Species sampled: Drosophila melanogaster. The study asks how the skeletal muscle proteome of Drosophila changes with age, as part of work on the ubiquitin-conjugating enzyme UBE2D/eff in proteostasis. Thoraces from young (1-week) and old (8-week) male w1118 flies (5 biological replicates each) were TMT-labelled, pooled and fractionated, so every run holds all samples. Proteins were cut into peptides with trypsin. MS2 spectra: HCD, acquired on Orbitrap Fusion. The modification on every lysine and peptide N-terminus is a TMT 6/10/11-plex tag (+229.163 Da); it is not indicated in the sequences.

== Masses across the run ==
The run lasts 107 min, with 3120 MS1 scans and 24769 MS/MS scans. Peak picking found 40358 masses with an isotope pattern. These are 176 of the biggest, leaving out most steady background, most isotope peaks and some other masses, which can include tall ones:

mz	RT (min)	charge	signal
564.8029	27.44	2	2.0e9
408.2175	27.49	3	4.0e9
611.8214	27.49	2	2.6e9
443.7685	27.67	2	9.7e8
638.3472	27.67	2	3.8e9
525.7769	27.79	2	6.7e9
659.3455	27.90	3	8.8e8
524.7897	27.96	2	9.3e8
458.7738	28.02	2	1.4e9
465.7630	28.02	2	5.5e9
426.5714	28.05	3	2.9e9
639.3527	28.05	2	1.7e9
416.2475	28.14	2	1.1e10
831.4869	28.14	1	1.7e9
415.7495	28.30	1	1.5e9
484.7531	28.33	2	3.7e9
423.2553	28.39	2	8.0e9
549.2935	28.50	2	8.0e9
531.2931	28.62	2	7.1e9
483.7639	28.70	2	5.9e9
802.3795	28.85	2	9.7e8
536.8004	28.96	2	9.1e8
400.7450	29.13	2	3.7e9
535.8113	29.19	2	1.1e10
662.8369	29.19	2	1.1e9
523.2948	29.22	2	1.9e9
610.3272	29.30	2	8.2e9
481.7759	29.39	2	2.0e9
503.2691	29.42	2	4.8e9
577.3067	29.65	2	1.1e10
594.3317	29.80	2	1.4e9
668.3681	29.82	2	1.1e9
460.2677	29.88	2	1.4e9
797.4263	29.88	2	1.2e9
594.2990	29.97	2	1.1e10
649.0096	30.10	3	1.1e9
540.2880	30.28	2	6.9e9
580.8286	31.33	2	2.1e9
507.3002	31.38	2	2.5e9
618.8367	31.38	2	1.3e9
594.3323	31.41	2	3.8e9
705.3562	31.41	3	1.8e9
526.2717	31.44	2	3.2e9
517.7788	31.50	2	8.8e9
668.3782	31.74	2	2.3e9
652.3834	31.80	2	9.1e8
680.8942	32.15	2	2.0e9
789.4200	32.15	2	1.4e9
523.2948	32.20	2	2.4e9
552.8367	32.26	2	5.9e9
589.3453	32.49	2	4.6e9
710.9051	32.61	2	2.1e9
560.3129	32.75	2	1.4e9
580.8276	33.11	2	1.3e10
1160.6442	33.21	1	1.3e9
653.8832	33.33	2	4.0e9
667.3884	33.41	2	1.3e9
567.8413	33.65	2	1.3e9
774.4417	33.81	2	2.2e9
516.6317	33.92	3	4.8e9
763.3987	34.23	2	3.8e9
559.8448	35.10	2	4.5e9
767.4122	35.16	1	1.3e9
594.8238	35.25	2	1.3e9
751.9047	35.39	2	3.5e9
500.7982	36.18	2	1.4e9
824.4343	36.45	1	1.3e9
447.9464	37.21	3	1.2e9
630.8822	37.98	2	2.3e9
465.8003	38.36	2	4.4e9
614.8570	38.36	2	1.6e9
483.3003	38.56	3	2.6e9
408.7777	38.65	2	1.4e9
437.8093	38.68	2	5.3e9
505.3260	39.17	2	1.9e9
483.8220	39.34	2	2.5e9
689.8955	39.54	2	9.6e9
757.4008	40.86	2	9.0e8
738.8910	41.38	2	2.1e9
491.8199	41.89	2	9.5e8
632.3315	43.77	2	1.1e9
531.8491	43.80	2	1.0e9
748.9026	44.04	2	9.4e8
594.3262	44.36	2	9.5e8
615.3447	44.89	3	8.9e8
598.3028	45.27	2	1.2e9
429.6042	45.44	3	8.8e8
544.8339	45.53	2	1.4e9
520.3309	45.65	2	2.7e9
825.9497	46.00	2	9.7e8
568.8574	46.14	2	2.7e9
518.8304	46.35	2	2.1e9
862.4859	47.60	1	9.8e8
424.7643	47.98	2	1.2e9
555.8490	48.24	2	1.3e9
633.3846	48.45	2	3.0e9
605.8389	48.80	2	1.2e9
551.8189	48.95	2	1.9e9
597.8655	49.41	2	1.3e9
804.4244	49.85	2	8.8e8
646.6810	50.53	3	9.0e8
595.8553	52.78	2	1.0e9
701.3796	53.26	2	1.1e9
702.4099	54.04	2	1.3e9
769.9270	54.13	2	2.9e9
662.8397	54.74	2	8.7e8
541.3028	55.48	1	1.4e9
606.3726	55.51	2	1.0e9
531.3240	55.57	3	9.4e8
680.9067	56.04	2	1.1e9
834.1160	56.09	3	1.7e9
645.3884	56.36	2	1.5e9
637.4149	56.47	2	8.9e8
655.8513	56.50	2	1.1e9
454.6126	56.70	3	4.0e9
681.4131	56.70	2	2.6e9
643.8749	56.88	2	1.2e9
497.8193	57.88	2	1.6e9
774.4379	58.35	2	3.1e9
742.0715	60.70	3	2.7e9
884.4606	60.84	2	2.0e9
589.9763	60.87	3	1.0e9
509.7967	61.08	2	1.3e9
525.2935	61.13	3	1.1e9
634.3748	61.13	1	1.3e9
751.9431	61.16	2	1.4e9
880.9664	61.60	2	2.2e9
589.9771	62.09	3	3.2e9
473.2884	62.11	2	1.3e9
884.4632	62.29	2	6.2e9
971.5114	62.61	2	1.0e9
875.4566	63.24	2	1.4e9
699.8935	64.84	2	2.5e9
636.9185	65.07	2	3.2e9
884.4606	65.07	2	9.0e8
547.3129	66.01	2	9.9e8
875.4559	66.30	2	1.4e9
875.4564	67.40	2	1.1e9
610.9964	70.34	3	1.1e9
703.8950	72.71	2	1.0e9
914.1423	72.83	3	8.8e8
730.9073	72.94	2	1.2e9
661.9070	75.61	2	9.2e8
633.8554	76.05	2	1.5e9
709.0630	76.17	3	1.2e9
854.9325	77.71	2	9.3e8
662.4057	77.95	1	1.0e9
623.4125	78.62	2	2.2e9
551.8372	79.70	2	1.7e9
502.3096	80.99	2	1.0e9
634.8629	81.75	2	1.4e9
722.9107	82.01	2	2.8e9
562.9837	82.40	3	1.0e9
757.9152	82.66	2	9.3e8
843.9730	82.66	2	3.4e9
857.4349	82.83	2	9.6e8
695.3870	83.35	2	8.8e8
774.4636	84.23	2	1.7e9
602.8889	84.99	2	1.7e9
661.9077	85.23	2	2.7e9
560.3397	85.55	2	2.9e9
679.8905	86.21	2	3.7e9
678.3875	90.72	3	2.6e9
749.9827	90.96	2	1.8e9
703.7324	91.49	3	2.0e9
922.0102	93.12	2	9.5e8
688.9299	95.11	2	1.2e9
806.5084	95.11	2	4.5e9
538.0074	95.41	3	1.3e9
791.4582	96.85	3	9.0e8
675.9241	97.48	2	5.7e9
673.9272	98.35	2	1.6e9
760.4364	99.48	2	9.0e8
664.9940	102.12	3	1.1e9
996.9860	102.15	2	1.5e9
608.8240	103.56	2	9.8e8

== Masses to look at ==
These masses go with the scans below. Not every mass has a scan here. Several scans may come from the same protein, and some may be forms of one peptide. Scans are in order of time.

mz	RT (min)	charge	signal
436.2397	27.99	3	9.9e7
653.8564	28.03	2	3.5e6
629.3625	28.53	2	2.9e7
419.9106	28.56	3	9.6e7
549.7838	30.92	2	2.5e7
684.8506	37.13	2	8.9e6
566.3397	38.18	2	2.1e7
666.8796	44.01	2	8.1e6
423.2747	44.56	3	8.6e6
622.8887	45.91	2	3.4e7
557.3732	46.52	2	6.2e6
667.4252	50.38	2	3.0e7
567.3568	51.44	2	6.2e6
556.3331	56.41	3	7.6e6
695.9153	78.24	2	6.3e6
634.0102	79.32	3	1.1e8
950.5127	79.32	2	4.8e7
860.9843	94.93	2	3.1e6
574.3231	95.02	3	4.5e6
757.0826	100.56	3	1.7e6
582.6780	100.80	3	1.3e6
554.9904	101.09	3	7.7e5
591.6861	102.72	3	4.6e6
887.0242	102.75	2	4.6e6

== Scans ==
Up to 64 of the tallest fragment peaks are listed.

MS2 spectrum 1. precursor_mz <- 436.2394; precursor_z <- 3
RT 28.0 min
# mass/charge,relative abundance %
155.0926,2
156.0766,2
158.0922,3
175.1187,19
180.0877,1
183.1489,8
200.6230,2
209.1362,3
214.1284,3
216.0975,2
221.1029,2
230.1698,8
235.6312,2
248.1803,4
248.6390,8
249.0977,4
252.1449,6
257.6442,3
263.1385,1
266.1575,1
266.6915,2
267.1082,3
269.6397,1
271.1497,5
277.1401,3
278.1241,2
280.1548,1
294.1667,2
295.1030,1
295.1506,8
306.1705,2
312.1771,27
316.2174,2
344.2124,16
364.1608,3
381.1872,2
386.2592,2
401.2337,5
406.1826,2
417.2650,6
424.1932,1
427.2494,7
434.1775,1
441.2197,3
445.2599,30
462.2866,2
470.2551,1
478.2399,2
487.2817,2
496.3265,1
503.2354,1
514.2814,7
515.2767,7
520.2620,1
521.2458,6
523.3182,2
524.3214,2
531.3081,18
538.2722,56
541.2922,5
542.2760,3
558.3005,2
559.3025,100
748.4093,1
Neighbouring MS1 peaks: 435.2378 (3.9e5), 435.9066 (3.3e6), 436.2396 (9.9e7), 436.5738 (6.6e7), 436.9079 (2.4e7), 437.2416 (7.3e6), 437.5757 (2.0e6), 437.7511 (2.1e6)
Proposed peptide: NTNPIPEHR
Confidence in the match: 99%
Source protein: LP07417p (BcDNA:LP07417, Q9W5E7)
What each peak is:
| m/z | ion |
|---|---|
| 158.0922 | y1-NH3 |
| 175.1187 | y1 |
| 216.0975 | internal-TN |
| 230.1698 | tag ion |
| 249.0977 | internal-EH-H2O |
| 267.1082 | internal-EH |
| 269.6397 | y4^2+ |
| 294.1667 | y2-H2O |
| 295.1506 | y2-NH3 |
| 312.1771 | y2 |
| 316.2174 | a1 |
| 344.2124 | b1 |
| 364.1608 | internal-PEH |
| 417.2650 | a2 |
| 424.1932 | y3-NH3 |
| 427.2494 | b2-H2O |
| 441.2197 | y3 |
| 445.2599 | b2 |
| 520.2620 | y4-H2O |
| 521.2458 | y4-NH3 |
| 531.3081 | a3 |
| 538.2722 | y4 |
| 541.2922 | b3-H2O |
| 542.2760 | b3-NH3 |
| 559.3025 | b3 |
| 748.4093 | y6 |

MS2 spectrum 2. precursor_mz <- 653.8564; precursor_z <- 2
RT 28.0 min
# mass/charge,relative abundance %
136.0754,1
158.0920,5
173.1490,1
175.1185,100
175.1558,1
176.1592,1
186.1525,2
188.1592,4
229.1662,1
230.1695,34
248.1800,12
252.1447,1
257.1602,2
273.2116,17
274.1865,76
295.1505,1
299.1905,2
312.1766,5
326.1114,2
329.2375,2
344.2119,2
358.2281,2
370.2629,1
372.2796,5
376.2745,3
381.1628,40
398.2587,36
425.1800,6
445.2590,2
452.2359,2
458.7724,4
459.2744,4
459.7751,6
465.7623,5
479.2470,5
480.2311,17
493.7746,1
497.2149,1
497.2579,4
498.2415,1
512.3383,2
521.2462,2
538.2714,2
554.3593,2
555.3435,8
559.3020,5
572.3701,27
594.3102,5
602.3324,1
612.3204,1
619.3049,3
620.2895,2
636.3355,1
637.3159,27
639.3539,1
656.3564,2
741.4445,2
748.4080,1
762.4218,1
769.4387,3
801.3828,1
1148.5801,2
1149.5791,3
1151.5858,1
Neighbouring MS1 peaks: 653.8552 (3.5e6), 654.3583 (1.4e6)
The same neutral mass as scan 1, in a different charge state and at about the same time. Recurring here: that scan's b1, b2, b3, y1, y2, y4 and y6.
Proposed peptide: NTNPIPEHR
Confidence in the match: 90%
Source protein: LP07417p (BcDNA:LP07417, Q9W5E7)
What each peak is:
| m/z | ion |
|---|---|
| 158.0920 | y1-NH3 |
| 175.1185 | y1 |
| 230.1695 | tag ion |
| 295.1505 | y2-NH3 |
| 312.1766 | y2 |
| 344.2119 | b1 |
| 445.2590 | b2 |
| 521.2462 | y4-NH3 |
| 538.2714 | y4 |
| 559.3020 | b3 |
| 656.3564 | b4 |
| 741.4445 | a5 |
| 748.4080 | y6 |
| 769.4387 | b5 |

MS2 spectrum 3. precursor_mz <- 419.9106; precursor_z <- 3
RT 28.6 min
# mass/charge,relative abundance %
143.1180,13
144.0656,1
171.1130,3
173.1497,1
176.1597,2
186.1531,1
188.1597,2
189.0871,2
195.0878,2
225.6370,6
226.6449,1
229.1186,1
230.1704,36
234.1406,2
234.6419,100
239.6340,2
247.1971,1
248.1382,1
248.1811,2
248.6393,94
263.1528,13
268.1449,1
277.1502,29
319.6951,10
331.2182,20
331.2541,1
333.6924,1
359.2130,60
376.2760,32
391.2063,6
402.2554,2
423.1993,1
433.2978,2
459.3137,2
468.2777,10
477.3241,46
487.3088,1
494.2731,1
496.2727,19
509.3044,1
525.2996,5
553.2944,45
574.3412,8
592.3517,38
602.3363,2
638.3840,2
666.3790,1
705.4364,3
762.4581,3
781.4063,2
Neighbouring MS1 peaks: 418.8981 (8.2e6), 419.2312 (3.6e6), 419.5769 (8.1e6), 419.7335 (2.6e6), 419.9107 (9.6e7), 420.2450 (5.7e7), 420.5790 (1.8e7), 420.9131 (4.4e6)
Proposed peptide: EHGLDTK
Confidence in the match: 99%
Source protein: RH67738p (CG30373, Q8IGB5)
What each peak is:
| m/z | ion |
|---|---|
| 143.1180 | internal-GL-CO |
| 171.1130 | internal-GL |
| 195.0878 | internal-HG |
| 229.1186 | internal-LD |
| 230.1704 | tag ion |
| 239.6340 | b2-H2O^2+ |
| 248.6393 | b2^2+ |
| 268.1449 | b3-H2O^2+ |
| 277.1502 | b3^2+ |
| 331.2182 | a1 |
| 333.6924 | b4^2+ |
| 359.2130 | b1 |
| 376.2760 | y1 |
| 391.2063 | b5^2+ |
| 423.1993 | internal-HGLD |
| 459.3137 | y2-H2O |
| 468.2777 | a2 |
| 477.3241 | y2 |
| 496.2727 | b2 |
| 525.2996 | a3 |
| 553.2944 | b3 |
| 574.3412 | y3-H2O |
| 592.3517 | y3 |
| 638.3840 | a4 |
| 666.3790 | b4 |
| 705.4364 | y4 |
| 762.4581 | y5 |
| 781.4063 | b5 |

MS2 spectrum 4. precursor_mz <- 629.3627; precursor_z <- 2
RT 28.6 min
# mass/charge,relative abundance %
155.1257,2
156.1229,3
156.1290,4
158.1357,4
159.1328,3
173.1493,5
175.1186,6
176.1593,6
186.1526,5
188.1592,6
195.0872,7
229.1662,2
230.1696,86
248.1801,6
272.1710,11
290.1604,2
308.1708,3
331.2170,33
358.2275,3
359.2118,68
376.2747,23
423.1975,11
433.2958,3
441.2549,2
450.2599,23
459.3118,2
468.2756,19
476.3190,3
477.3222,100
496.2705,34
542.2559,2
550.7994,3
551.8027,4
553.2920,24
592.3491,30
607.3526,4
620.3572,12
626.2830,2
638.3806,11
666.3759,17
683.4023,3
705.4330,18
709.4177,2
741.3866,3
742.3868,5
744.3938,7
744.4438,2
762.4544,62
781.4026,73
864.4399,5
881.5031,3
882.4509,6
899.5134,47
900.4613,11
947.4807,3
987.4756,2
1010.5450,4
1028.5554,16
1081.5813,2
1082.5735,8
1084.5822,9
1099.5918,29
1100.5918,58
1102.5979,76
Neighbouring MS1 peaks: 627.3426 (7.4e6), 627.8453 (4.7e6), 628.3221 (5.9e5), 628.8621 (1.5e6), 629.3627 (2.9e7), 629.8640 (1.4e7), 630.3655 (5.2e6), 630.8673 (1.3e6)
The same neutral mass as scan 3, in a different charge state and at about the same time. Recurring here: scan 3's b3, b4, b5, y1, y2, y3, y4 and y5.
Proposed peptide: EHGLDTK
Confidence in the match: 99%
Source protein: RH67738p (CG30373, Q8IGB5)
What each peak is:
| m/z | ion |
|---|---|
| 195.0872 | internal-HG |
| 230.1696 | tag ion |
| 308.1708 | internal-HGL |
| 331.2170 | a1 |
| 359.2118 | b1 |
| 376.2747 | y1 |
| 423.1975 | internal-HGLD |
| 441.2549 | y6-H2O^2+ |
| 450.2599 | y6^2+ |
| 459.3118 | y2-H2O |
| 468.2756 | a2 |
| 477.3222 | y2 |
| 496.2705 | b2 |
| 553.2920 | b3 |
| 592.3491 | y3 |
| 620.3572 | prec-H2O^2+ |
| 638.3806 | a4 |
| 666.3759 | b4 |
| 705.4330 | y4 |
| 744.4438 | y5-H2O |
| 762.4544 | y5 |
| 781.4026 | b5 |
| 864.4399 | b6-H2O |
| 881.5031 | y6-H2O |
| 882.4509 | b6 |
| 899.5134 | y6 |

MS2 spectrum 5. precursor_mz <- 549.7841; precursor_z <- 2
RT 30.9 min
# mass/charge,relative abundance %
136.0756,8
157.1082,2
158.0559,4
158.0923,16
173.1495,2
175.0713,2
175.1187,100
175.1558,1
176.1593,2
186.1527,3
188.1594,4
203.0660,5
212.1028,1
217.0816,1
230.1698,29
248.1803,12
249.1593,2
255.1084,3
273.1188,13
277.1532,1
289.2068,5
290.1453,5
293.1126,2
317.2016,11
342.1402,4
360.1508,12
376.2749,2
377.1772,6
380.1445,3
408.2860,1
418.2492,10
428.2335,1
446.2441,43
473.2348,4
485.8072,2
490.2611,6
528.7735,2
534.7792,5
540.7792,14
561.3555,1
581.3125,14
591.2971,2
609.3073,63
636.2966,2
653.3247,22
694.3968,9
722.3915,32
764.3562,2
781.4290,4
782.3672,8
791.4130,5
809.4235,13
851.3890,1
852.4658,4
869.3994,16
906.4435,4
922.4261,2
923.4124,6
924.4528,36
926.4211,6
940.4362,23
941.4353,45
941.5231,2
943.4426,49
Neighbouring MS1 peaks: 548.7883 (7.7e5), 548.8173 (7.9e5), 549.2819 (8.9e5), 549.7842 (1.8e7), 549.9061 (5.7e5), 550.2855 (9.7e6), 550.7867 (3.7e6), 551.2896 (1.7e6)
Proposed peptide: SEYLSDR
Confidence in the match: 99%
Source protein: Protein still life, isoform SIF type 1 (sif, P91621)
What each peak is:
| m/z | ion |
|---|---|
| 136.0756 | immonium Y |
| 157.1082 | y1-H2O |
| 158.0923 | y1-NH3 |
| 175.0713 | internal-SD-CO |
| 175.1187 | y1 |
| 203.0660 | internal-SD |
| 230.1698 | tag ion |
| 249.1593 | internal-YL-CO |
| 273.1188 | y2-NH3 |
| 277.1532 | internal-YL |
| 289.2068 | a1 |
| 290.1453 | y2 |
| 293.1126 | internal-EY |
| 317.2016 | b1 |
| 360.1508 | y3-NH3 |
| 377.1772 | y3 |
| 418.2492 | a2 |
| 428.2335 | b2-H2O |
| 446.2441 | b2 |
| 473.2348 | y4-NH3 |
| 490.2611 | y4 |
| 540.7792 | prec-H2O^2+ |
| 581.3125 | a3 |
| 591.2971 | b3-H2O |
| 609.3073 | b3 |
| 636.2966 | y5-NH3 |
| 653.3247 | y5 |
| 694.3968 | a4 |
| 722.3915 | b4 |
| 764.3562 | y6-H2O |
| 781.4290 | a5 |
| 782.3672 | y6 |
| 791.4130 | b5-H2O |
| 809.4235 | b5 |
| 906.4435 | b6-H2O |
| 924.4528 | b6 |

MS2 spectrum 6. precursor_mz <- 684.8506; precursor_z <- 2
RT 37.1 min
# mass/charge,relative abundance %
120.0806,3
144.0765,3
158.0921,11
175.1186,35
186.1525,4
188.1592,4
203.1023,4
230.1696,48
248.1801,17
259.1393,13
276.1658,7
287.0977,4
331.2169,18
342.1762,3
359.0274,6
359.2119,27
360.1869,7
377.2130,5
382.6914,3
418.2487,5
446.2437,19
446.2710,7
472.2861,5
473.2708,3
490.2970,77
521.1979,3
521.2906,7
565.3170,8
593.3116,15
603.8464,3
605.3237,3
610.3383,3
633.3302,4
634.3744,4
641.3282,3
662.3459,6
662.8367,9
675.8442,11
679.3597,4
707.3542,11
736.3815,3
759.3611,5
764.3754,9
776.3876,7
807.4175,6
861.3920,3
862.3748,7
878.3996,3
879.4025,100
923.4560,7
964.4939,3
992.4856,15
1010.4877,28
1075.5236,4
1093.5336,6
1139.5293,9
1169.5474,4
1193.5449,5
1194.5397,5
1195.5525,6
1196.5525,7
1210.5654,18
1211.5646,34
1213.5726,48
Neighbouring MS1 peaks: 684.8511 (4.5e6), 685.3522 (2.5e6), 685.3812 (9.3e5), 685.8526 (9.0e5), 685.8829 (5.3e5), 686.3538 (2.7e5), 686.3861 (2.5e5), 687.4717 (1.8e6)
Proposed peptide: ESFNGDLTTR
Confidence in the match: 99%
Source protein: Bloated, isoform D (blo, B7YZT7)
What each peak is:
| m/z | ion |
|---|---|
| 120.0806 | immonium F |
| 158.0921 | y1-NH3 |
| 175.1186 | y1 |
| 203.1023 | internal-TT |
| 230.1696 | tag ion |
| 259.1393 | y2-NH3 |
| 276.1658 | y2 |
| 287.0977 | internal-NGD |
| 331.2169 | a1 |
| 359.2119 | b1 |
| 360.1869 | y3-NH3 |
| 377.2130 | y3 |
| 418.2487 | a2 |
| 446.2437 | b2 |
| 472.2861 | y4-H2O |
| 473.2708 | y4-NH3 |
| 490.2970 | y4 |
| 565.3170 | a3 |
| 593.3116 | b3 |
| 605.3237 | y5 |
| 662.3459 | y6 |
| 675.8442 | prec-H2O^2+ |
| 679.3597 | a4 |
| 707.3542 | b4 |
| 736.3815 | a5 |
| 759.3611 | y7-NH3 |
| 764.3754 | b5 |
| 776.3876 | y7 |
| 861.3920 | b6-H2O |
| 862.3748 | b6-NH3 |
| 879.4025 | b6 |
| 923.4560 | y8 |
| 964.4939 | a7 |
| 992.4856 | b7 |
| 1010.4877 | y9 |
| 1075.5236 | b8-H2O |
| 1093.5336 | b8 |

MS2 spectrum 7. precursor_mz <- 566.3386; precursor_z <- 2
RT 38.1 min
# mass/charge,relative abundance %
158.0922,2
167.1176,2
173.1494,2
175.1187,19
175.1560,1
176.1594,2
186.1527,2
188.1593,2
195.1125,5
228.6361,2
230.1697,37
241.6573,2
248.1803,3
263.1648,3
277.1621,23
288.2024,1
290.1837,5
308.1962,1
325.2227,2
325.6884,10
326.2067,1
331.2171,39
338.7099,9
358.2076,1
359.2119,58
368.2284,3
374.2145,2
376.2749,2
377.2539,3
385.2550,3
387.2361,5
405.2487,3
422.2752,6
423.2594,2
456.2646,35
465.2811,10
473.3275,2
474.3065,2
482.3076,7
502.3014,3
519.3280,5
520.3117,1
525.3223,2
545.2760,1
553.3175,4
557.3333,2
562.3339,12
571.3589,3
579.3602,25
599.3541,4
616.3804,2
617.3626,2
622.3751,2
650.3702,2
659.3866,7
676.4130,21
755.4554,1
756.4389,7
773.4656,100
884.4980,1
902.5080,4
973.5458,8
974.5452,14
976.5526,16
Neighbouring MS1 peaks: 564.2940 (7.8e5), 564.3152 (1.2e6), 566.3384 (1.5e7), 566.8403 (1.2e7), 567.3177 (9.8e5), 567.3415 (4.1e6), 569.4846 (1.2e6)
Proposed peptide: EPPPPPIR
Confidence in the match: 99%
Source protein: Protein still life, isoform SIF type 1 (sif, P91621)
What each peak is:
| m/z | ion |
|---|---|
| 158.0922 | y1-NH3 |
| 167.1176 | internal-PP-CO |
| 175.1187 | y1 |
| 195.1125 | internal-PP |
| 230.1697 | tag ion |
| 241.6573 | y4^2+ |
| 288.2024 | y2 |
| 290.1837 | y5^2+ |
| 308.1962 | internal-PPI |
| 331.2171 | a1 |
| 338.7099 | y6^2+ |
| 359.2119 | b1 |
| 368.2284 | y3-NH3 |
| 385.2550 | y3 |
| 387.2361 | y7^2+ |
| 405.2487 | internal-PPPI |
| 456.2646 | b2 |
| 465.2811 | y4-NH3 |
| 482.3076 | y4 |
| 502.3014 | internal-PPPPI |
| 525.3223 | a3 |
| 553.3175 | b3 |
| 557.3333 | prec-H2O^2+ |
| 562.3339 | y5-NH3 |
| 579.3602 | y5 |
| 599.3541 | internal-PPPPPI |
| 622.3751 | a4 |
| 650.3702 | b4 |
| 659.3866 | y6-NH3 |
| 676.4130 | y6 |
| 756.4389 | y7-NH3 |
| 773.4656 | y7 |

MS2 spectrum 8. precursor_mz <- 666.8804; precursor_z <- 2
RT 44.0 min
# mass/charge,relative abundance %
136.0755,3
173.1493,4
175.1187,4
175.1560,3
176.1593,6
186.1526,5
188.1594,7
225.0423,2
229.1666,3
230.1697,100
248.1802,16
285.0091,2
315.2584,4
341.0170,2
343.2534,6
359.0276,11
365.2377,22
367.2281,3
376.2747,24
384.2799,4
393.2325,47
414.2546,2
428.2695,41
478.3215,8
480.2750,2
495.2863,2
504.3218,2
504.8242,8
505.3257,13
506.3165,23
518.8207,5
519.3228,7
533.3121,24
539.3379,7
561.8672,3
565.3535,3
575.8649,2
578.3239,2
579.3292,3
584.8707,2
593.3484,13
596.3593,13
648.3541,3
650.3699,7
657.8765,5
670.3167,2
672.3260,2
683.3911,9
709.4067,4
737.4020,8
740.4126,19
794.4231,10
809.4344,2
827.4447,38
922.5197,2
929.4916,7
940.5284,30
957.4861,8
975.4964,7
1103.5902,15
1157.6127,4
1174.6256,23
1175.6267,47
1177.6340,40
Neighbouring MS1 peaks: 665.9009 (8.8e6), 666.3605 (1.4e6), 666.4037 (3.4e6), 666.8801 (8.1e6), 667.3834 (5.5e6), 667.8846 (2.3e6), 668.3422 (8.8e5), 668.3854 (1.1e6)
Proposed peptide: YLSGSGYK
Confidence in the match: 99%
Source protein: Vacuolar protein sorting-associated protein 18 homolog (dor, Q24314)
What each peak is:
| m/z | ion |
|---|---|
| 136.0755 | immonium Y |
| 230.1697 | tag ion |
| 365.2377 | a1 |
| 376.2747 | y1 |
| 393.2325 | b1 |
| 478.3215 | a2 |
| 506.3165 | b2 |
| 539.3379 | y2 |
| 565.3535 | a3 |
| 579.3292 | y3-NH3 |
| 593.3484 | b3 |
| 596.3593 | y3 |
| 650.3699 | b4 |
| 657.8765 | prec-H2O^2+ |
| 683.3911 | y4 |
| 709.4067 | a5 |
| 737.4020 | b5 |
| 740.4126 | y5 |
| 794.4231 | b6 |
| 809.4344 | y6-H2O |
| 827.4447 | y6 |
| 922.5197 | y7-H2O |
| 929.4916 | a7 |
| 940.5284 | y7 |
| 957.4861 | b7 |

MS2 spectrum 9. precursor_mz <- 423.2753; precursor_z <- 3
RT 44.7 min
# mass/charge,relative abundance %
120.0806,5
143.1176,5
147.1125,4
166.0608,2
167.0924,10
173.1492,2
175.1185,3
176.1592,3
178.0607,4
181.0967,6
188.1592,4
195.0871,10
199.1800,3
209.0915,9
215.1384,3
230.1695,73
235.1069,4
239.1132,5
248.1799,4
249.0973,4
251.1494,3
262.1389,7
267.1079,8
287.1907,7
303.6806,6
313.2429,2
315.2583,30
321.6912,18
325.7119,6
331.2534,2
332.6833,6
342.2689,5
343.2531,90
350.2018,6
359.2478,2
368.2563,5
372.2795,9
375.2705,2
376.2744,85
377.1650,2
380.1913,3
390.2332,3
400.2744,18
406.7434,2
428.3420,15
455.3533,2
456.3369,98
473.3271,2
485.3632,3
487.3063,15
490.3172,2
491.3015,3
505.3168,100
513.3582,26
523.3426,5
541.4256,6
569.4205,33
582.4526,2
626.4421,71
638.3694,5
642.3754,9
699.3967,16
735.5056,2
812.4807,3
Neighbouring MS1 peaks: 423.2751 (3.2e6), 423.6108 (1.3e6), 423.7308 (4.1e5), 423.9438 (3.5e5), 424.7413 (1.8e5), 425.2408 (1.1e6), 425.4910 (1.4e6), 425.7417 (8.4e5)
Proposed peptide: LLLGHEK
Confidence in the match: 80%
Competing matches: IIIGHEK, 20%
These differ only by I and L, which have the same mass.
Source protein: LP02352p (Dmel\CG18596, Q9VD22)
What each peak is, assuming the first:
| m/z | ion |
|---|---|
| 167.0924 | internal-GH-CO |
| 195.0871 | internal-GH |
| 230.1695 | tag ion |
| 239.1132 | internal-HE-CO |
| 249.0973 | internal-HE-H2O |
| 267.1079 | internal-HE |
| 315.2583 | a1 |
| 321.6912 | y3^2+ |
| 343.2531 | b1 |
| 350.2018 | y4^2+ |
| 359.2478 | y1-NH3 |
| 376.2744 | y1 |
| 406.7434 | y5^2+ |
| 428.3420 | a2 |
| 456.3369 | b2 |
| 487.3063 | y2-H2O |
| 505.3168 | y2 |
| 541.4256 | a3 |
| 569.4205 | b3 |
| 626.4421 | b4 |
| 642.3754 | y3 |
| 699.3967 | y4 |
| 812.4807 | y5 |

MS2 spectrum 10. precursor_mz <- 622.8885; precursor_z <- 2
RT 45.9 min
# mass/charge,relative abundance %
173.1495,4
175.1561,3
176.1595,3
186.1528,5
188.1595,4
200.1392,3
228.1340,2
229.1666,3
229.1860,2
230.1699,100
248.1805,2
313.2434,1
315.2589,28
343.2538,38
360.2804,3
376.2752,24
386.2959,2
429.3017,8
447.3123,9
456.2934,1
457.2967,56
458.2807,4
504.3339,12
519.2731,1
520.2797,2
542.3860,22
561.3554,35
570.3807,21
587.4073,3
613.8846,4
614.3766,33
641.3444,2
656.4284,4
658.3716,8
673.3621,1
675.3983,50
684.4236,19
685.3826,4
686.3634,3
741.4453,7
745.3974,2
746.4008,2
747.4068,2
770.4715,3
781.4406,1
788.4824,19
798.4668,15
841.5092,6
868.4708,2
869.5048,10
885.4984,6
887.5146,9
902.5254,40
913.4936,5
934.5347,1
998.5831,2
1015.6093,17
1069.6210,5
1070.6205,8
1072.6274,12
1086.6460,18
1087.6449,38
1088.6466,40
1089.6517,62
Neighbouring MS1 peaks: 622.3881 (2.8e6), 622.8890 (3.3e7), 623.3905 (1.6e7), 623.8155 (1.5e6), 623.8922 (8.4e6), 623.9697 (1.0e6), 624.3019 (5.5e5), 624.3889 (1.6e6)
Proposed peptide: LNINNAK
Confidence in the match: 75%
Competing matches: anything else, 25%
What each peak is:
| m/z | ion |
|---|---|
| 200.1392 | internal-NI-CO |
| 228.1340 | internal-NI |
| 230.1699 | tag ion |
| 315.2589 | a1 |
| 343.2538 | b1 |
| 376.2752 | y1 |
| 429.3017 | a2 |
| 447.3123 | y2 |
| 457.2967 | b2 |
| 542.3860 | a3 |
| 561.3554 | y3 |
| 570.3807 | b3 |
| 613.8846 | prec-H2O^2+ |
| 614.3766 | prec-NH3^2+ |
| 656.4284 | a4 |
| 658.3716 | y4-NH3 |
| 675.3983 | y4 |
| 684.4236 | b4 |
| 770.4715 | a5 |
| 781.4406 | b5-NH3 |
| 788.4824 | y5 |
| 798.4668 | b5 |
| 841.5092 | a6 |
| 869.5048 | b6 |
| 885.4984 | y6-NH3 |
| 902.5254 | y6 |

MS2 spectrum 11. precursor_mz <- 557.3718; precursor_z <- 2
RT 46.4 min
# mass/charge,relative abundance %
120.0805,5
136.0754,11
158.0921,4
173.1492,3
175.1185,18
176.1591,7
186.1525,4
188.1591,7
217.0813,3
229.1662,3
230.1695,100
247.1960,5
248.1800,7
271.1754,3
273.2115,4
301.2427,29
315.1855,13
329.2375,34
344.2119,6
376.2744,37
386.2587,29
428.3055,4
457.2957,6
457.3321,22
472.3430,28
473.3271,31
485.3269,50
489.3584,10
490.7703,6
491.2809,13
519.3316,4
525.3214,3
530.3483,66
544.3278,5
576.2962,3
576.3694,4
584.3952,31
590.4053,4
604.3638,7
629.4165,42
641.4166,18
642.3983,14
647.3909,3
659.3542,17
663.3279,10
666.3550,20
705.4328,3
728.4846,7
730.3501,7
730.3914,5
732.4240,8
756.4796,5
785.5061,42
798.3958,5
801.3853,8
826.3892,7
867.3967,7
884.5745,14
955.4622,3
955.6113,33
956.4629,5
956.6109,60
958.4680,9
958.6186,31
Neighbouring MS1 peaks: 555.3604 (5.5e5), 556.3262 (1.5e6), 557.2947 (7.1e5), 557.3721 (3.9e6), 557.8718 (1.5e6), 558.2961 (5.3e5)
Proposed peptide: VGVVGPK
Confidence in the match: 99%
Source protein: GTP-binding protein 10 homolog (CG10628, Q9I7M2)
What each peak is:
| m/z | ion |
|---|---|
| 230.1695 | tag ion |
| 301.2427 | a1 |
| 329.2375 | b1 |
| 376.2744 | y1 |
| 386.2587 | b2 |
| 457.3321 | a3 |
| 473.3271 | y2 |
| 485.3269 | b3 |
| 530.3483 | y3 |
| 584.3952 | b4 |
| 629.4165 | y4 |
| 641.4166 | b5 |
| 728.4846 | y5 |
| 785.5061 | y6 |

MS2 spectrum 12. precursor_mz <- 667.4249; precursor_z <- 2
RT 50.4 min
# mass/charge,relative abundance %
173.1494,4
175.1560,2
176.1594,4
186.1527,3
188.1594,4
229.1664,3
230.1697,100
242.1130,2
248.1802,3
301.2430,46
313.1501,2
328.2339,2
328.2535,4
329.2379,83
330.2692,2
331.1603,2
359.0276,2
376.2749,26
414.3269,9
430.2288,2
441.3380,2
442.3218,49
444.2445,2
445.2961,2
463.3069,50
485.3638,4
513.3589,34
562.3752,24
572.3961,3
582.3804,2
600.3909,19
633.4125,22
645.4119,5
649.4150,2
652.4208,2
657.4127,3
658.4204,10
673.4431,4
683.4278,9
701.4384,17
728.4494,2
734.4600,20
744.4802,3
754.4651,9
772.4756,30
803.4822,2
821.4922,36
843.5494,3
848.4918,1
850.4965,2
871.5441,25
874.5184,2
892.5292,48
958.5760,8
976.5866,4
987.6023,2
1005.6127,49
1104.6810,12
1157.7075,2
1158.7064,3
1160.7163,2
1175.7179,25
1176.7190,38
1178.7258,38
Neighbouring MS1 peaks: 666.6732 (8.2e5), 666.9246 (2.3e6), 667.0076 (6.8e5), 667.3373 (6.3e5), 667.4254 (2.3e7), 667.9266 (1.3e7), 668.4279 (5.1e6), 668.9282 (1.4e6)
Proposed peptide: VIASTAVSK
Confidence in the match: 99%
Source protein: RH07059p (Eb1, Q6NNE2)
What each peak is:
| m/z | ion |
|---|---|
| 230.1697 | tag ion |
| 301.2430 | a1 |
| 329.2379 | b1 |
| 331.1603 | internal-ASTA |
| 376.2749 | y1 |
| 414.3269 | a2 |
| 442.3218 | b2 |
| 445.2961 | y2-H2O |
| 463.3069 | y2 |
| 485.3638 | a3 |
| 513.3589 | b3 |
| 562.3752 | y3 |
| 572.3961 | a4 |
| 582.3804 | b4-H2O |
| 600.3909 | b4 |
| 633.4125 | y4 |
| 658.4204 | prec-H2O^2+ |
| 673.4431 | a5 |
| 683.4278 | b5-H2O |
| 701.4384 | b5 |
| 734.4600 | y5 |
| 744.4802 | a6 |
| 754.4651 | b6-H2O |
| 772.4756 | b6 |
| 803.4822 | y6-H2O |
| 821.4922 | y6 |
| 843.5494 | a7 |
| 871.5441 | b7 |
| 874.5184 | y7-H2O |
| 892.5292 | y7 |
| 958.5760 | b8 |
| 987.6023 | y8-H2O |
| 1005.6127 | y8 |

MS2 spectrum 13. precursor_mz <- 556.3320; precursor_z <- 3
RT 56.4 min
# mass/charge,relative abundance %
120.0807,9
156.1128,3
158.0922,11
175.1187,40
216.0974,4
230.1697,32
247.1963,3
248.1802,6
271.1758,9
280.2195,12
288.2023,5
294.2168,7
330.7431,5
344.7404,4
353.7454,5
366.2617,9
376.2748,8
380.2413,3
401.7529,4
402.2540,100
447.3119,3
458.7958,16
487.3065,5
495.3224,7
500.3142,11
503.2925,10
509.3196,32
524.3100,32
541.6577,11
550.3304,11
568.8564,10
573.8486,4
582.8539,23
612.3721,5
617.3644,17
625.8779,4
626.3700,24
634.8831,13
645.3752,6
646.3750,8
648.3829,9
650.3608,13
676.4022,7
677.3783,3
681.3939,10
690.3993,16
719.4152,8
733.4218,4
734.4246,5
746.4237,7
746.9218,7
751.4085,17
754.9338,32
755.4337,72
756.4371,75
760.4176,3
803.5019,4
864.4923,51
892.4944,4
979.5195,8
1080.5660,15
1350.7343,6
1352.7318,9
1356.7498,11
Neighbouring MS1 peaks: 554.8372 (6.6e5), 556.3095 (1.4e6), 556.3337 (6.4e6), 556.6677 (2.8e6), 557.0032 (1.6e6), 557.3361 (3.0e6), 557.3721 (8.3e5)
Proposed peptide: KTDLTFSQLR
Confidence in the match: 99%
Source protein: Vacuolar protein sorting-associated protein 18 homolog (dor, Q24314)
What each peak is:
| m/z | ion |
|---|---|
| 120.0807 | immonium F |
| 158.0922 | y1-NH3 |
| 175.1187 | y1 |
| 216.0974 | internal-SQ |
| 230.1697 | tag ion |
| 271.1758 | y2-NH3 |
| 288.2023 | y2 |
| 294.2168 | b1^2+ |
| 344.7404 | b2^2+ |
| 402.2540 | b3^2+ |
| 458.7958 | b4^2+ |
| 500.3142 | b5-H2O^2+ |
| 503.2925 | y4 |
| 509.3196 | b5^2+ |
| 550.3304 | prec-H2O^3+ |
| 573.8486 | b6-H2O^2+ |
| 582.8539 | b6^2+ |
| 617.3644 | b7-H2O^2+ |
| 626.3700 | b7^2+ |
| 650.3608 | y5 |
| 681.3939 | b8-H2O^2+ |
| 690.3993 | b8^2+ |
| 751.4085 | y6 |
| 803.5019 | b3 |
| 864.4923 | y7 |
| 979.5195 | y8 |
| 1080.5660 | y9 |

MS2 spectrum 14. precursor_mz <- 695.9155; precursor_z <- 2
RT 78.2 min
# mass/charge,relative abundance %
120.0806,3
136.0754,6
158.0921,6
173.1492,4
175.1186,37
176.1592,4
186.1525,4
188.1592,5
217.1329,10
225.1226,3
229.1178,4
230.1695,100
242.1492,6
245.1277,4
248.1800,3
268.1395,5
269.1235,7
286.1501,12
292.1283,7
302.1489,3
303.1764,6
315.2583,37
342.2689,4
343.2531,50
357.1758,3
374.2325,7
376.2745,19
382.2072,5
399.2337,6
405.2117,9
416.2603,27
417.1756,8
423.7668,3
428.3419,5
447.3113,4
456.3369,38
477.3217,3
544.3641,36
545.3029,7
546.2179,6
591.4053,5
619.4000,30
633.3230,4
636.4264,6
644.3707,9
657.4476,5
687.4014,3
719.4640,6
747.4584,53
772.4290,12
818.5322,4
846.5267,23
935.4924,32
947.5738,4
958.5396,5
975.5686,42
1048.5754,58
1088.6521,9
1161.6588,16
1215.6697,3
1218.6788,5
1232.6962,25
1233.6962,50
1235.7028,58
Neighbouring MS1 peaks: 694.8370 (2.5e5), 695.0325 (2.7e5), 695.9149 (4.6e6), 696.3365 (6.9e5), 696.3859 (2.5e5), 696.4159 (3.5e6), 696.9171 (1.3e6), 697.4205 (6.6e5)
Proposed peptide: ILYQVELQR
Confidence in the match: 99%
Source protein: Protein still life, isoform SIF type 1 (sif, P91621)
What each peak is:
| m/z | ion |
|---|---|
| 136.0754 | immonium Y |
| 158.0921 | y1-NH3 |
| 175.1186 | y1 |
| 229.1178 | internal-VE |
| 230.1695 | tag ion |
| 242.1492 | internal-LQ |
| 286.1501 | y2-NH3 |
| 292.1283 | internal-YQ |
| 303.1764 | y2 |
| 315.2583 | a1 |
| 343.2531 | b1 |
| 357.1758 | internal-QVE |
| 399.2337 | y3-NH3 |
| 405.2117 | internal-LYQ |
| 416.2603 | y3 |
| 428.3419 | a2 |
| 456.3369 | b2 |
| 545.3029 | y4 |
| 591.4053 | a3 |
| 619.4000 | b3 |
| 644.3707 | y5 |
| 687.4014 | prec-NH3^2+ |
| 719.4640 | a4 |
| 747.4584 | b4 |
| 772.4290 | y6 |
| 818.5322 | a5 |
| 846.5267 | b5 |
| 935.4924 | y7 |
| 947.5738 | a6 |
| 958.5396 | b6-NH3 |
| 975.5686 | b6 |
| 1048.5754 | y8 |
| 1088.6521 | b7 |

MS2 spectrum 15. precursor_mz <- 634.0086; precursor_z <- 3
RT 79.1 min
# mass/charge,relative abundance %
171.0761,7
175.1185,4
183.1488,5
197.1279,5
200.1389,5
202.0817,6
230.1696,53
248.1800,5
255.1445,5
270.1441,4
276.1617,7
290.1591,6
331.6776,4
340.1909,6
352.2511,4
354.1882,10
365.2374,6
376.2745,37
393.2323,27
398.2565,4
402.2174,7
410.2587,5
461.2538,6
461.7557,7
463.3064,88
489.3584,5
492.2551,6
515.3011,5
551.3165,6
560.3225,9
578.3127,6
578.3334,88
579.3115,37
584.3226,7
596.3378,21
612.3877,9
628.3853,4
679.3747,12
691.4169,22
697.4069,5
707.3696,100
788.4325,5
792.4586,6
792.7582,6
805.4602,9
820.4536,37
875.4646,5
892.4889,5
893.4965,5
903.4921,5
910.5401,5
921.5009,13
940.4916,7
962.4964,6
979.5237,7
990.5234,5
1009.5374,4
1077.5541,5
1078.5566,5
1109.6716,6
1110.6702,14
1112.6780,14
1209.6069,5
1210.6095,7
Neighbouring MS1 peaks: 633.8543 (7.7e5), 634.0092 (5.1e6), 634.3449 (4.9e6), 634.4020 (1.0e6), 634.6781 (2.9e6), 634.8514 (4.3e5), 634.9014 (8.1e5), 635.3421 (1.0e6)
Proposed peptide: YWQLTSSNLDSK
Confidence in the match: 99%
Source protein: Small ribosomal subunit protein uS13 (RpS18, P41094)
What each peak is:
| m/z | ion |
|---|---|
| 202.0817 | internal-SN |
| 230.1696 | tag ion |
| 365.2374 | a1 |
| 376.2745 | y1 |
| 393.2323 | b1 |
| 463.3064 | y2 |
| 551.3165 | a2 |
| 560.3225 | y3-H2O |
| 578.3334 | y3 |
| 579.3115 | b2 |
| 679.3747 | a3 |
| 691.4169 | y4 |
| 707.3696 | b3 |
| 788.4325 | y5-NH3 |
| 792.4586 | a4 |
| 805.4602 | y5 |
| 820.4536 | b4 |
| 875.4646 | y6-NH3 |
| 892.4889 | y6 |
| 893.4965 | y6 M+1 |
| 903.4921 | b5-H2O |
| 921.5009 | b5 |
| 962.4964 | y7-NH3 |
| 979.5237 | y7 |
| 990.5234 | b6-H2O |
| 1077.5541 | b7-H2O |
| 1078.5566 | b7-H2O M+1 |
| 1209.6069 | b8 |
| 1210.6095 | b8 M+1 |

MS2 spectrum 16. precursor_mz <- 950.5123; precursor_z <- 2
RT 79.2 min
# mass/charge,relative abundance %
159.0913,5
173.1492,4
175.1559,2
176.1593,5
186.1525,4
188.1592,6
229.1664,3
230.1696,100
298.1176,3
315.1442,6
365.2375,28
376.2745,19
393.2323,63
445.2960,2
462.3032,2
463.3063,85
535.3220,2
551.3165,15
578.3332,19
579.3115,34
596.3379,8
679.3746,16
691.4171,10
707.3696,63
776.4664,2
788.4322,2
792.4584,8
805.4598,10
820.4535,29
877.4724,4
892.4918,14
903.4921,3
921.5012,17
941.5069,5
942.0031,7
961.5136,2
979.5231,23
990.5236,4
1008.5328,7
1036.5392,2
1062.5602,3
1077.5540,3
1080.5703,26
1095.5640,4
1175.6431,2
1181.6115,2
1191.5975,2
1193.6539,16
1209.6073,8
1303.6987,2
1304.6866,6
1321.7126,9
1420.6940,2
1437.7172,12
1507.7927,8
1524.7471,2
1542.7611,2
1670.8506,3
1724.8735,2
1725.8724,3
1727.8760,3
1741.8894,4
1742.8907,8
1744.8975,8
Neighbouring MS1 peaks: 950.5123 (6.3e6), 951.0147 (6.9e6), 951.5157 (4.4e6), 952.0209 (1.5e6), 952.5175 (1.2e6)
The same neutral mass as scan 15, at another charge and at about the same time. Recurring here: scan 15's b8, y1, y2, y3, y4, y5, y6 and y7.
Proposed peptide: YWQLTSSNLDSK
Confidence in the match: 99%
Source protein: Small ribosomal subunit protein uS13 (RpS18, P41094)
What each peak is:
| m/z | ion |
|---|---|
| 159.0913 | immonium W |
| 230.1696 | tag ion |
| 315.1442 | internal-WQ |
| 365.2375 | a1 |
| 376.2745 | y1 |
| 393.2323 | b1 |
| 445.2960 | y2-H2O |
| 463.3063 | y2 |
| 551.3165 | a2 |
| 578.3332 | y3 |
| 579.3115 | b2 |
| 679.3746 | a3 |
| 691.4171 | y4 |
| 707.3696 | b3 |
| 788.4322 | y5-NH3 |
| 792.4584 | a4 |
| 805.4598 | y5 |
| 820.4535 | b4 |
| 892.4918 | y6 |
| 903.4921 | b5-H2O |
| 921.5012 | b5 |
| 941.5069 | prec-H2O^2+ |
| 942.0031 | prec-NH3^2+ |
| 961.5136 | y7-H2O |
| 979.5231 | y7 |
| 990.5236 | b6-H2O |
| 1008.5328 | b6 |
| 1062.5602 | y8-H2O |
| 1077.5540 | b7-H2O |
| 1080.5703 | y8 |
| 1095.5640 | b7 |
| 1175.6431 | y9-H2O |
| 1181.6115 | a8 |
| 1191.5975 | b8-H2O |
| 1193.6539 | y9 |
| 1209.6073 | b8 |
| 1303.6987 | y10-H2O |
| 1304.6866 | b9-H2O |
| 1321.7126 | y10 |
| 1420.6940 | b10-NH3 |
| 1437.7172 | b10 |
| 1507.7927 | y11 |
| 1524.7471 | b11 |

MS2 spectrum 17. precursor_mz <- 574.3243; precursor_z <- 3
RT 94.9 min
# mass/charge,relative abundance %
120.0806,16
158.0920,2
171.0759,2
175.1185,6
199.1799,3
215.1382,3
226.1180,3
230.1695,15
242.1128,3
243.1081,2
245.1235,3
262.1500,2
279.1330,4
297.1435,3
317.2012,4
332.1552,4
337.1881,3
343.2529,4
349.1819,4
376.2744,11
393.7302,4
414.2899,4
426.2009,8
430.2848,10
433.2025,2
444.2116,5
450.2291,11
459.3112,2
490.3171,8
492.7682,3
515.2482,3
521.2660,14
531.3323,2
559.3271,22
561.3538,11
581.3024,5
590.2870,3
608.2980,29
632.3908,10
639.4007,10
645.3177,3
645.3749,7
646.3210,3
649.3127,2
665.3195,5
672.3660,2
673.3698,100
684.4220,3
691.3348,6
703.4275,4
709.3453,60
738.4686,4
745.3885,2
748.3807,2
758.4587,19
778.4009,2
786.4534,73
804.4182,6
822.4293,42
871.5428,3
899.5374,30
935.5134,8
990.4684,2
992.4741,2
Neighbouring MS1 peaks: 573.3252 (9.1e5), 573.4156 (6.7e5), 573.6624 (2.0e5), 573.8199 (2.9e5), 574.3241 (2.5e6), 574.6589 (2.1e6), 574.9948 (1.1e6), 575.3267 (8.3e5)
Proposed peptide: SLENLLITSATSSR
Confidence in the match: 99%
Source protein: Neurabin-1 (Spn, M9NFI9)
What each peak is:
| m/z | ion |
|---|---|
| 158.0920 | y1-NH3 |
| 175.1185 | y1 |
| 215.1382 | internal-IT |
| 230.1695 | tag ion |
| 245.1235 | y2-NH3 |
| 262.1500 | y2 |
| 317.2012 | b1 |
| 332.1552 | y3-NH3 |
| 349.1819 | y3 |
| 430.2848 | b2 |
| 433.2025 | y4-NH3 |
| 450.2291 | y4 |
| 521.2660 | y5 |
| 531.3323 | a3 |
| 559.3271 | b3 |
| 590.2870 | y6-H2O |
| 608.2980 | y6 |
| 645.3749 | a4 |
| 673.3698 | b4 |
| 691.3348 | y7-H2O |
| 709.3453 | y7 |
| 758.4587 | a5 |
| 786.4534 | b5 |
| 804.4182 | y8-H2O |
| 822.4293 | y8 |
| 871.5428 | a6 |
| 899.5374 | b6 |
| 935.5134 | y9 |

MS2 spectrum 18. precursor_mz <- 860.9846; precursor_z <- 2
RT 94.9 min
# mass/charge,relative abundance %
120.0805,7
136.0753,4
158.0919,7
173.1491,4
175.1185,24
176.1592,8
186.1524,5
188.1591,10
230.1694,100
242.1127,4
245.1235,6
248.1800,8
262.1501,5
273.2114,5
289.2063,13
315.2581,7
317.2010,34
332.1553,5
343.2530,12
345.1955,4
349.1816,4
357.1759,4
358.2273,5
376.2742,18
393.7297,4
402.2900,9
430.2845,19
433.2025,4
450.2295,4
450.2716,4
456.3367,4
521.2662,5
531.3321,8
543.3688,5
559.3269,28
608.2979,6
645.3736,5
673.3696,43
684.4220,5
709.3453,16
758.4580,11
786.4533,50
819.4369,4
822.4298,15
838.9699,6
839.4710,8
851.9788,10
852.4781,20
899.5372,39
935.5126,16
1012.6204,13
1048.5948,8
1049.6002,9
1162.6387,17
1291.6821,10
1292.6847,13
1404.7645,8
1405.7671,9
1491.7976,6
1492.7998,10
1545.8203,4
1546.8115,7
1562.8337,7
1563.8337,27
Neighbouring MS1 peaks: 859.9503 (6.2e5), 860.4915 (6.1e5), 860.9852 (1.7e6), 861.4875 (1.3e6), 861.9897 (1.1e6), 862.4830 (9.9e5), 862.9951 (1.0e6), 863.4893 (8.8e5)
Same neutral mass as scan 17, in a different charge state and at about the same time. The peaks in common include that scan's y2, y3, y4, y5, y6, y7, y8 and y9.
Proposed peptide: SLENLLITSATSSR
Confidence in the match: 99%
Source protein: Neurabin-1 (Spn, M9NFI9)
What each peak is:
| m/z | ion |
|---|---|
| 158.0919 | y1-NH3 |
| 175.1185 | y1 |
| 230.1694 | tag ion |
| 245.1235 | y2-NH3 |
| 262.1501 | y2 |
| 289.2063 | a1 |
| 317.2010 | b1 |
| 332.1553 | y3-NH3 |
| 349.1816 | y3 |
| 357.1759 | internal-LEN |
| 402.2900 | a2 |
| 430.2845 | b2 |
| 433.2025 | y4-NH3 |
| 450.2295 | y4 |
| 521.2662 | y5 |
| 531.3321 | a3 |
| 559.3269 | b3 |
| 608.2979 | y6 |
| 645.3736 | a4 |
| 673.3696 | b4 |
| 709.3453 | y7 |
| 758.4580 | a5 |
| 786.4533 | b5 |
| 822.4298 | y8 |
| 851.9788 | prec-H2O^2+ |
| 852.4781 | prec-H2O^2+ M+1 |
| 899.5372 | b6 |
| 935.5126 | y9 |
| 1012.6204 | b7 |
| 1048.5948 | y10 |
| 1049.6002 | y10 M+1 |
| 1162.6387 | y11 |
| 1291.6821 | y12 |
| 1292.6847 | y12 M+1 |
| 1404.7645 | y13 |
| 1405.7671 | y13 M+1 |

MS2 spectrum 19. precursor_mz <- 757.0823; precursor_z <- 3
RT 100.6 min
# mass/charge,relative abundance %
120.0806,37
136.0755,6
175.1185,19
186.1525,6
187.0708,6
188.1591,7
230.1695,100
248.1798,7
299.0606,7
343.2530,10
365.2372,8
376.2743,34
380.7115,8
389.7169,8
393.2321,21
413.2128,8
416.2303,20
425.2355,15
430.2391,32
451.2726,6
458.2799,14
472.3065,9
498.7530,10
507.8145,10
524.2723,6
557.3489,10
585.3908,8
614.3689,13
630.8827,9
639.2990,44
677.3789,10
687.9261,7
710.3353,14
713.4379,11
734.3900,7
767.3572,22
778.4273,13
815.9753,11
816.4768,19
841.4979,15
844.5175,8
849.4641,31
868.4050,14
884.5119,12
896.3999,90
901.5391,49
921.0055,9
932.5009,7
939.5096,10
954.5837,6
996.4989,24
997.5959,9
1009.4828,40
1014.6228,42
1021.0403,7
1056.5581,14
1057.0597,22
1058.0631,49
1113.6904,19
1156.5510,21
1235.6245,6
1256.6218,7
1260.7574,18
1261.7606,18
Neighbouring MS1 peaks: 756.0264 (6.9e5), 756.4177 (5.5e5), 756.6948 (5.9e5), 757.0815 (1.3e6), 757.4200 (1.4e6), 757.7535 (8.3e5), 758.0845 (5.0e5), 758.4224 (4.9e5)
Proposed peptide: YMDAGEIFVLGGKPGTR
Confidence in the match: 99%
Source protein: Snustorr, isoform A (snu, Q9VAU1)
What each peak is:
| m/z | ion |
|---|---|
| 120.0806 | immonium F |
| 136.0755 | immonium Y |
| 175.1185 | y1 |
| 187.0708 | internal-DA |
| 230.1695 | tag ion |
| 365.2372 | a1 |
| 393.2321 | b1 |
| 413.2128 | y4-NH3 |
| 430.2391 | y4 |
| 451.2726 | y7^2+ |
| 472.3065 | internal-GGK |
| 507.8145 | y8^2+ |
| 524.2723 | b2 |
| 557.3489 | y9^2+ |
| 585.3908 | internal-LGGK |
| 630.8827 | y10^2+ |
| 639.2990 | b3 |
| 710.3353 | b4 |
| 767.3572 | b5 |
| 815.9753 | y14^2+ |
| 816.4768 | y14^2+ M+1 |
| 844.5175 | y6 |
| 868.4050 | a6 |
| 884.5119 | y7-NH3 |
| 896.3999 | b6 |
| 901.5391 | y7 |
| 997.5959 | y8-NH3 |
| 1009.4828 | b7 |
| 1014.6228 | y8 |
| 1113.6904 | y9 |
| 1156.5510 | b8 |
| 1260.7574 | y10 |
| 1261.7606 | y10 M+1 |

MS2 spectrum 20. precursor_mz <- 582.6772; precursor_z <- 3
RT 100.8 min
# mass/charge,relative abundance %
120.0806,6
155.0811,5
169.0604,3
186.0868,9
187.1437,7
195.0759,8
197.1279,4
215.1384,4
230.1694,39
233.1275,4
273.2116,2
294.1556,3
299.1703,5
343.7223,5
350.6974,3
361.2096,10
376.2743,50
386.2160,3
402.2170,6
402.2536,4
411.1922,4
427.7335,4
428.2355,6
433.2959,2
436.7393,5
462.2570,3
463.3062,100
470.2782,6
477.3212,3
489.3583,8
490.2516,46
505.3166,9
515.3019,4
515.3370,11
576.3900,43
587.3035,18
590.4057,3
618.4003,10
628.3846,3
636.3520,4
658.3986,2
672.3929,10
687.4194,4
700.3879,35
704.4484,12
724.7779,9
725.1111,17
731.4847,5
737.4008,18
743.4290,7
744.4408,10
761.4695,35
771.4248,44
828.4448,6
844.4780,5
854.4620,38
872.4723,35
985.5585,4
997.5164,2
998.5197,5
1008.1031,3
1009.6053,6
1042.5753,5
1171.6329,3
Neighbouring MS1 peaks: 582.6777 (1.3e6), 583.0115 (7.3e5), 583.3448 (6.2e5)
Proposed peptide: MEPLATIGQLSK
Confidence in the match: 99%
Source protein: E3 ubiquitin-protein ligase Ufd4 (Ufd4, Q9VL06)
What each peak is:
| m/z | ion |
|---|---|
| 186.0868 | internal-GQ |
| 187.1437 | internal-TI-CO |
| 197.1279 | internal-TI-H2O |
| 215.1384 | internal-TI |
| 230.1694 | tag ion |
| 299.1703 | internal-IGQ |
| 343.7223 | y4-H2O^2+ |
| 361.2096 | b1 |
| 376.2743 | y1 |
| 462.2570 | a2 |
| 463.3062 | y2 |
| 490.2516 | b2 |
| 576.3900 | y3 |
| 587.3035 | b3 |
| 672.3929 | a4 |
| 687.4194 | y4-NH3 |
| 700.3879 | b4 |
| 704.4484 | y4 |
| 743.4290 | a5 |
| 744.4408 | y5-NH3 |
| 761.4695 | y5 |
| 771.4248 | b5 |
| 844.4780 | a6 |
| 854.4620 | b6-H2O |
| 872.4723 | b6 |
| 985.5585 | b7 |
| 1042.5753 | b8 |

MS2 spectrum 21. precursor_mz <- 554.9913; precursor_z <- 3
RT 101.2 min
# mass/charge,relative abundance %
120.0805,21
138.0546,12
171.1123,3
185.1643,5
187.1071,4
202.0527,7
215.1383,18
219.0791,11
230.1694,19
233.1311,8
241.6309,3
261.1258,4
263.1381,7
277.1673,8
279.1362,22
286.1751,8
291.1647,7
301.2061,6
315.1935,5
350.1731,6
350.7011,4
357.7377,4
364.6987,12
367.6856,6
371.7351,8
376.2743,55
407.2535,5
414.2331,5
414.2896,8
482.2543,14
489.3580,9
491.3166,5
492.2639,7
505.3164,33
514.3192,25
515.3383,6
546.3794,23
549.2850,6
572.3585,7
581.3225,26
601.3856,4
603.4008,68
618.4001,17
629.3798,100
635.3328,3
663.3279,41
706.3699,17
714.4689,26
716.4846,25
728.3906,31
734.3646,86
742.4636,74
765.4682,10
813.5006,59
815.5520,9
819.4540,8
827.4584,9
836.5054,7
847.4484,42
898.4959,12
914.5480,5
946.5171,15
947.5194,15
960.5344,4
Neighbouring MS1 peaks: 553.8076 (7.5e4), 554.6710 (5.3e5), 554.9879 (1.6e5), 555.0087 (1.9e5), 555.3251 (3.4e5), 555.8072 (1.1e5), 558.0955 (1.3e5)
Proposed peptide: HDVFVAFLEK
Confidence in the match: 99%
Source protein: LP02352p (Dmel\CG18596, Q9VD22)
What each peak is:
| m/z | ion |
|---|---|
| 120.0805 | immonium F |
| 230.1694 | tag ion |
| 241.6309 | b2^2+ |
| 291.1647 | b3^2+ |
| 364.6987 | b4^2+ |
| 376.2743 | y1 |
| 414.2331 | b5^2+ |
| 482.2543 | b2 |
| 505.3164 | y2 |
| 581.3225 | b3 |
| 618.4001 | y3 |
| 728.3906 | b4 |
| 765.4682 | y4 |
| 827.4584 | b5 |
| 836.5054 | y5 |
| 898.4959 | b6 |
Probable second peptide in the scan: FDGNAIVLGGIK [z=3] - y2 489.3580, b2 492.2639, y3 546.3794, b3 549.2850, y4 603.4008, b4 663.3279, y5 716.4846, b5 734.3646, y6 815.5520, b6 847.4484, b7 946.5171

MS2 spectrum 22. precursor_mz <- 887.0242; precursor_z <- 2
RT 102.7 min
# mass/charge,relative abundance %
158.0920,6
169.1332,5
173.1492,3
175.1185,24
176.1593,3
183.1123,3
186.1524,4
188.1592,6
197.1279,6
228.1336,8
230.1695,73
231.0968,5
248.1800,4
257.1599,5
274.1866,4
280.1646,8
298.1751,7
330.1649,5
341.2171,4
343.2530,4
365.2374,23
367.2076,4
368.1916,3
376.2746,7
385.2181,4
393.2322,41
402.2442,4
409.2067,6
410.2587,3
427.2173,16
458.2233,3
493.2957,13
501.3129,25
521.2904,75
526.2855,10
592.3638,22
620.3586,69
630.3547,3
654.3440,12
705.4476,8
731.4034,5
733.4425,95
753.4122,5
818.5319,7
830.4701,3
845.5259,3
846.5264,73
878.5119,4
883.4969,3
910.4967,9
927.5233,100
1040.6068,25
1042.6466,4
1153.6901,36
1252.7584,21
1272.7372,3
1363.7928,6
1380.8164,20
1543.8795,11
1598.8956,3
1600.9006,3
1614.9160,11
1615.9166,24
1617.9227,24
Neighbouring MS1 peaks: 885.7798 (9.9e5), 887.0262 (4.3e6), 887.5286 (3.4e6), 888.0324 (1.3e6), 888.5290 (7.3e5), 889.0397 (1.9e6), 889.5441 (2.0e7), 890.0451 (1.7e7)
Proposed peptide: YQVLIPVTEVQVR
Confidence in the match: 99%
Source protein: Protein still life, isoform SIF type 1 (sif, P91621)
What each peak is:
| m/z | ion |
|---|---|
| 158.0920 | y1-NH3 |
| 169.1332 | internal-PV-CO |
| 175.1185 | y1 |
| 197.1279 | internal-PV |
| 228.1336 | internal-QV |
| 230.1695 | tag ion |
| 231.0968 | internal-TE |
| 257.1599 | y2-NH3 |
| 274.1866 | y2 |
| 280.1646 | internal-PVT-H2O |
| 298.1751 | internal-PVT |
| 330.1649 | internal-VTE |
| 341.2171 | internal-QVL |
| 365.2374 | a1 |
| 385.2181 | y3-NH3 |
| 393.2322 | b1 |
| 402.2442 | y3 |
| 427.2173 | internal-PVTE |
| 458.2233 | internal-TEVQ |
| 493.2957 | a2 |
| 501.3129 | y4 |
| 521.2904 | b2 |
| 526.2855 | internal-PVTEV |
| 592.3638 | a3 |
| 620.3586 | b3 |
| 630.3547 | y5 |
| 654.3440 | internal-PVTEVQ |
| 705.4476 | a4 |
| 731.4034 | y6 |
| 733.4425 | b4 |
| 818.5319 | a5 |
| 830.4701 | y7 |
| 846.5264 | b5 |
| 878.5119 | prec-NH3^2+ |
| 910.4967 | y8-NH3 |
| 927.5233 | y8 |
| 1040.6068 | y9 |
| 1042.6466 | b7 |
| 1153.6901 | y10 |
| 1252.7584 | y11 |
| 1272.7372 | b9 |
| 1363.7928 | y12-NH3 |
| 1380.8164 | y12 |

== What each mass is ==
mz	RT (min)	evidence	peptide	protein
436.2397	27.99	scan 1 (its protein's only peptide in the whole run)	NTNPIPEHR	LP07417p (Q9W5E7) (rests on one peptide)
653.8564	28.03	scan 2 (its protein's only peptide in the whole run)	NTNPIPEHR	LP07417p (Q9W5E7) (rests on one peptide)
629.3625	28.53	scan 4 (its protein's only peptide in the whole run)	EHGLDTK	RH67738p (Q8IGB5) (rests on one peptide)
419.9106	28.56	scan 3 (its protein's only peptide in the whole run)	EHGLDTK	RH67738p (Q8IGB5) (rests on one peptide)
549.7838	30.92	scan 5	SEYLSDR	sif
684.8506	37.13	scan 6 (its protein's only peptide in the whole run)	ESFNGDLTTR	blo (rests on one peptide)
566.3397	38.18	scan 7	EPPPPPIR	sif
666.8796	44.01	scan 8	YLSGSGYK	dor
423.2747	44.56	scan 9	LLLGHEK (I or L uncertain)	LP02352p (Q9VD22)
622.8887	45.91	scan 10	LNINNAK (uncertain)	-
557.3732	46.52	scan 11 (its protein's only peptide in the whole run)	VGVVGPK	CG10628 (rests on one peptide)
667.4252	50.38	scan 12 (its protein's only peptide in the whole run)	VIASTAVSK	Eb1 (rests on one peptide)
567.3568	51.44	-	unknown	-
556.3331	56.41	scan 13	KTDLTFSQLR	dor
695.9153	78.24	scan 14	ILYQVELQR	sif
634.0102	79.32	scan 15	YWQLTSSNLDSK	RpS18
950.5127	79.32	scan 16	YWQLTSSNLDSK	RpS18
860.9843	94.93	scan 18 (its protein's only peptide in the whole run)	SLENLLITSATSSR	Spn (rests on one peptide)
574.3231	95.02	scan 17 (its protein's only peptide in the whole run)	SLENLLITSATSSR	Spn (rests on one peptide)
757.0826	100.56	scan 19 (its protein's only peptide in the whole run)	YMDAGEIFVLGGKPGTR	snu (rests on one peptide)
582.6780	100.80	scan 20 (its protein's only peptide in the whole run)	MEPLATIGQLSK	Ufd4 (rests on one peptide)
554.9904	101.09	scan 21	HDVFVAFLEK	LP02352p (Q9VD22)
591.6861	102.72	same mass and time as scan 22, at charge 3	YQVLIPVTEVQVR	sif
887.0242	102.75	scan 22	YQVLIPVTEVQVR	sif

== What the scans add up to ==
- Scans 5, 7, 14 and 22: 4 peptides of Protein still life, isoform SIF type 1 (sif, P91621). These scans cover residues 766-772, 1201-1209, 1729-1741 and 1956-1963 of its 2072 residues.
- Scans 8 and 13: 2 peptides of Vacuolar protein sorting-associated protein 18 homolog (dor, Q24314). These scans cover residues 103-110 and 282-291 of its 1002 residues.
- Scans 9 and 21: 2 peptides of LP02352p (Dmel\CG18596, Q9VD22). These scans cover residues 453-462 and 1085-1091 of its 1136 residues.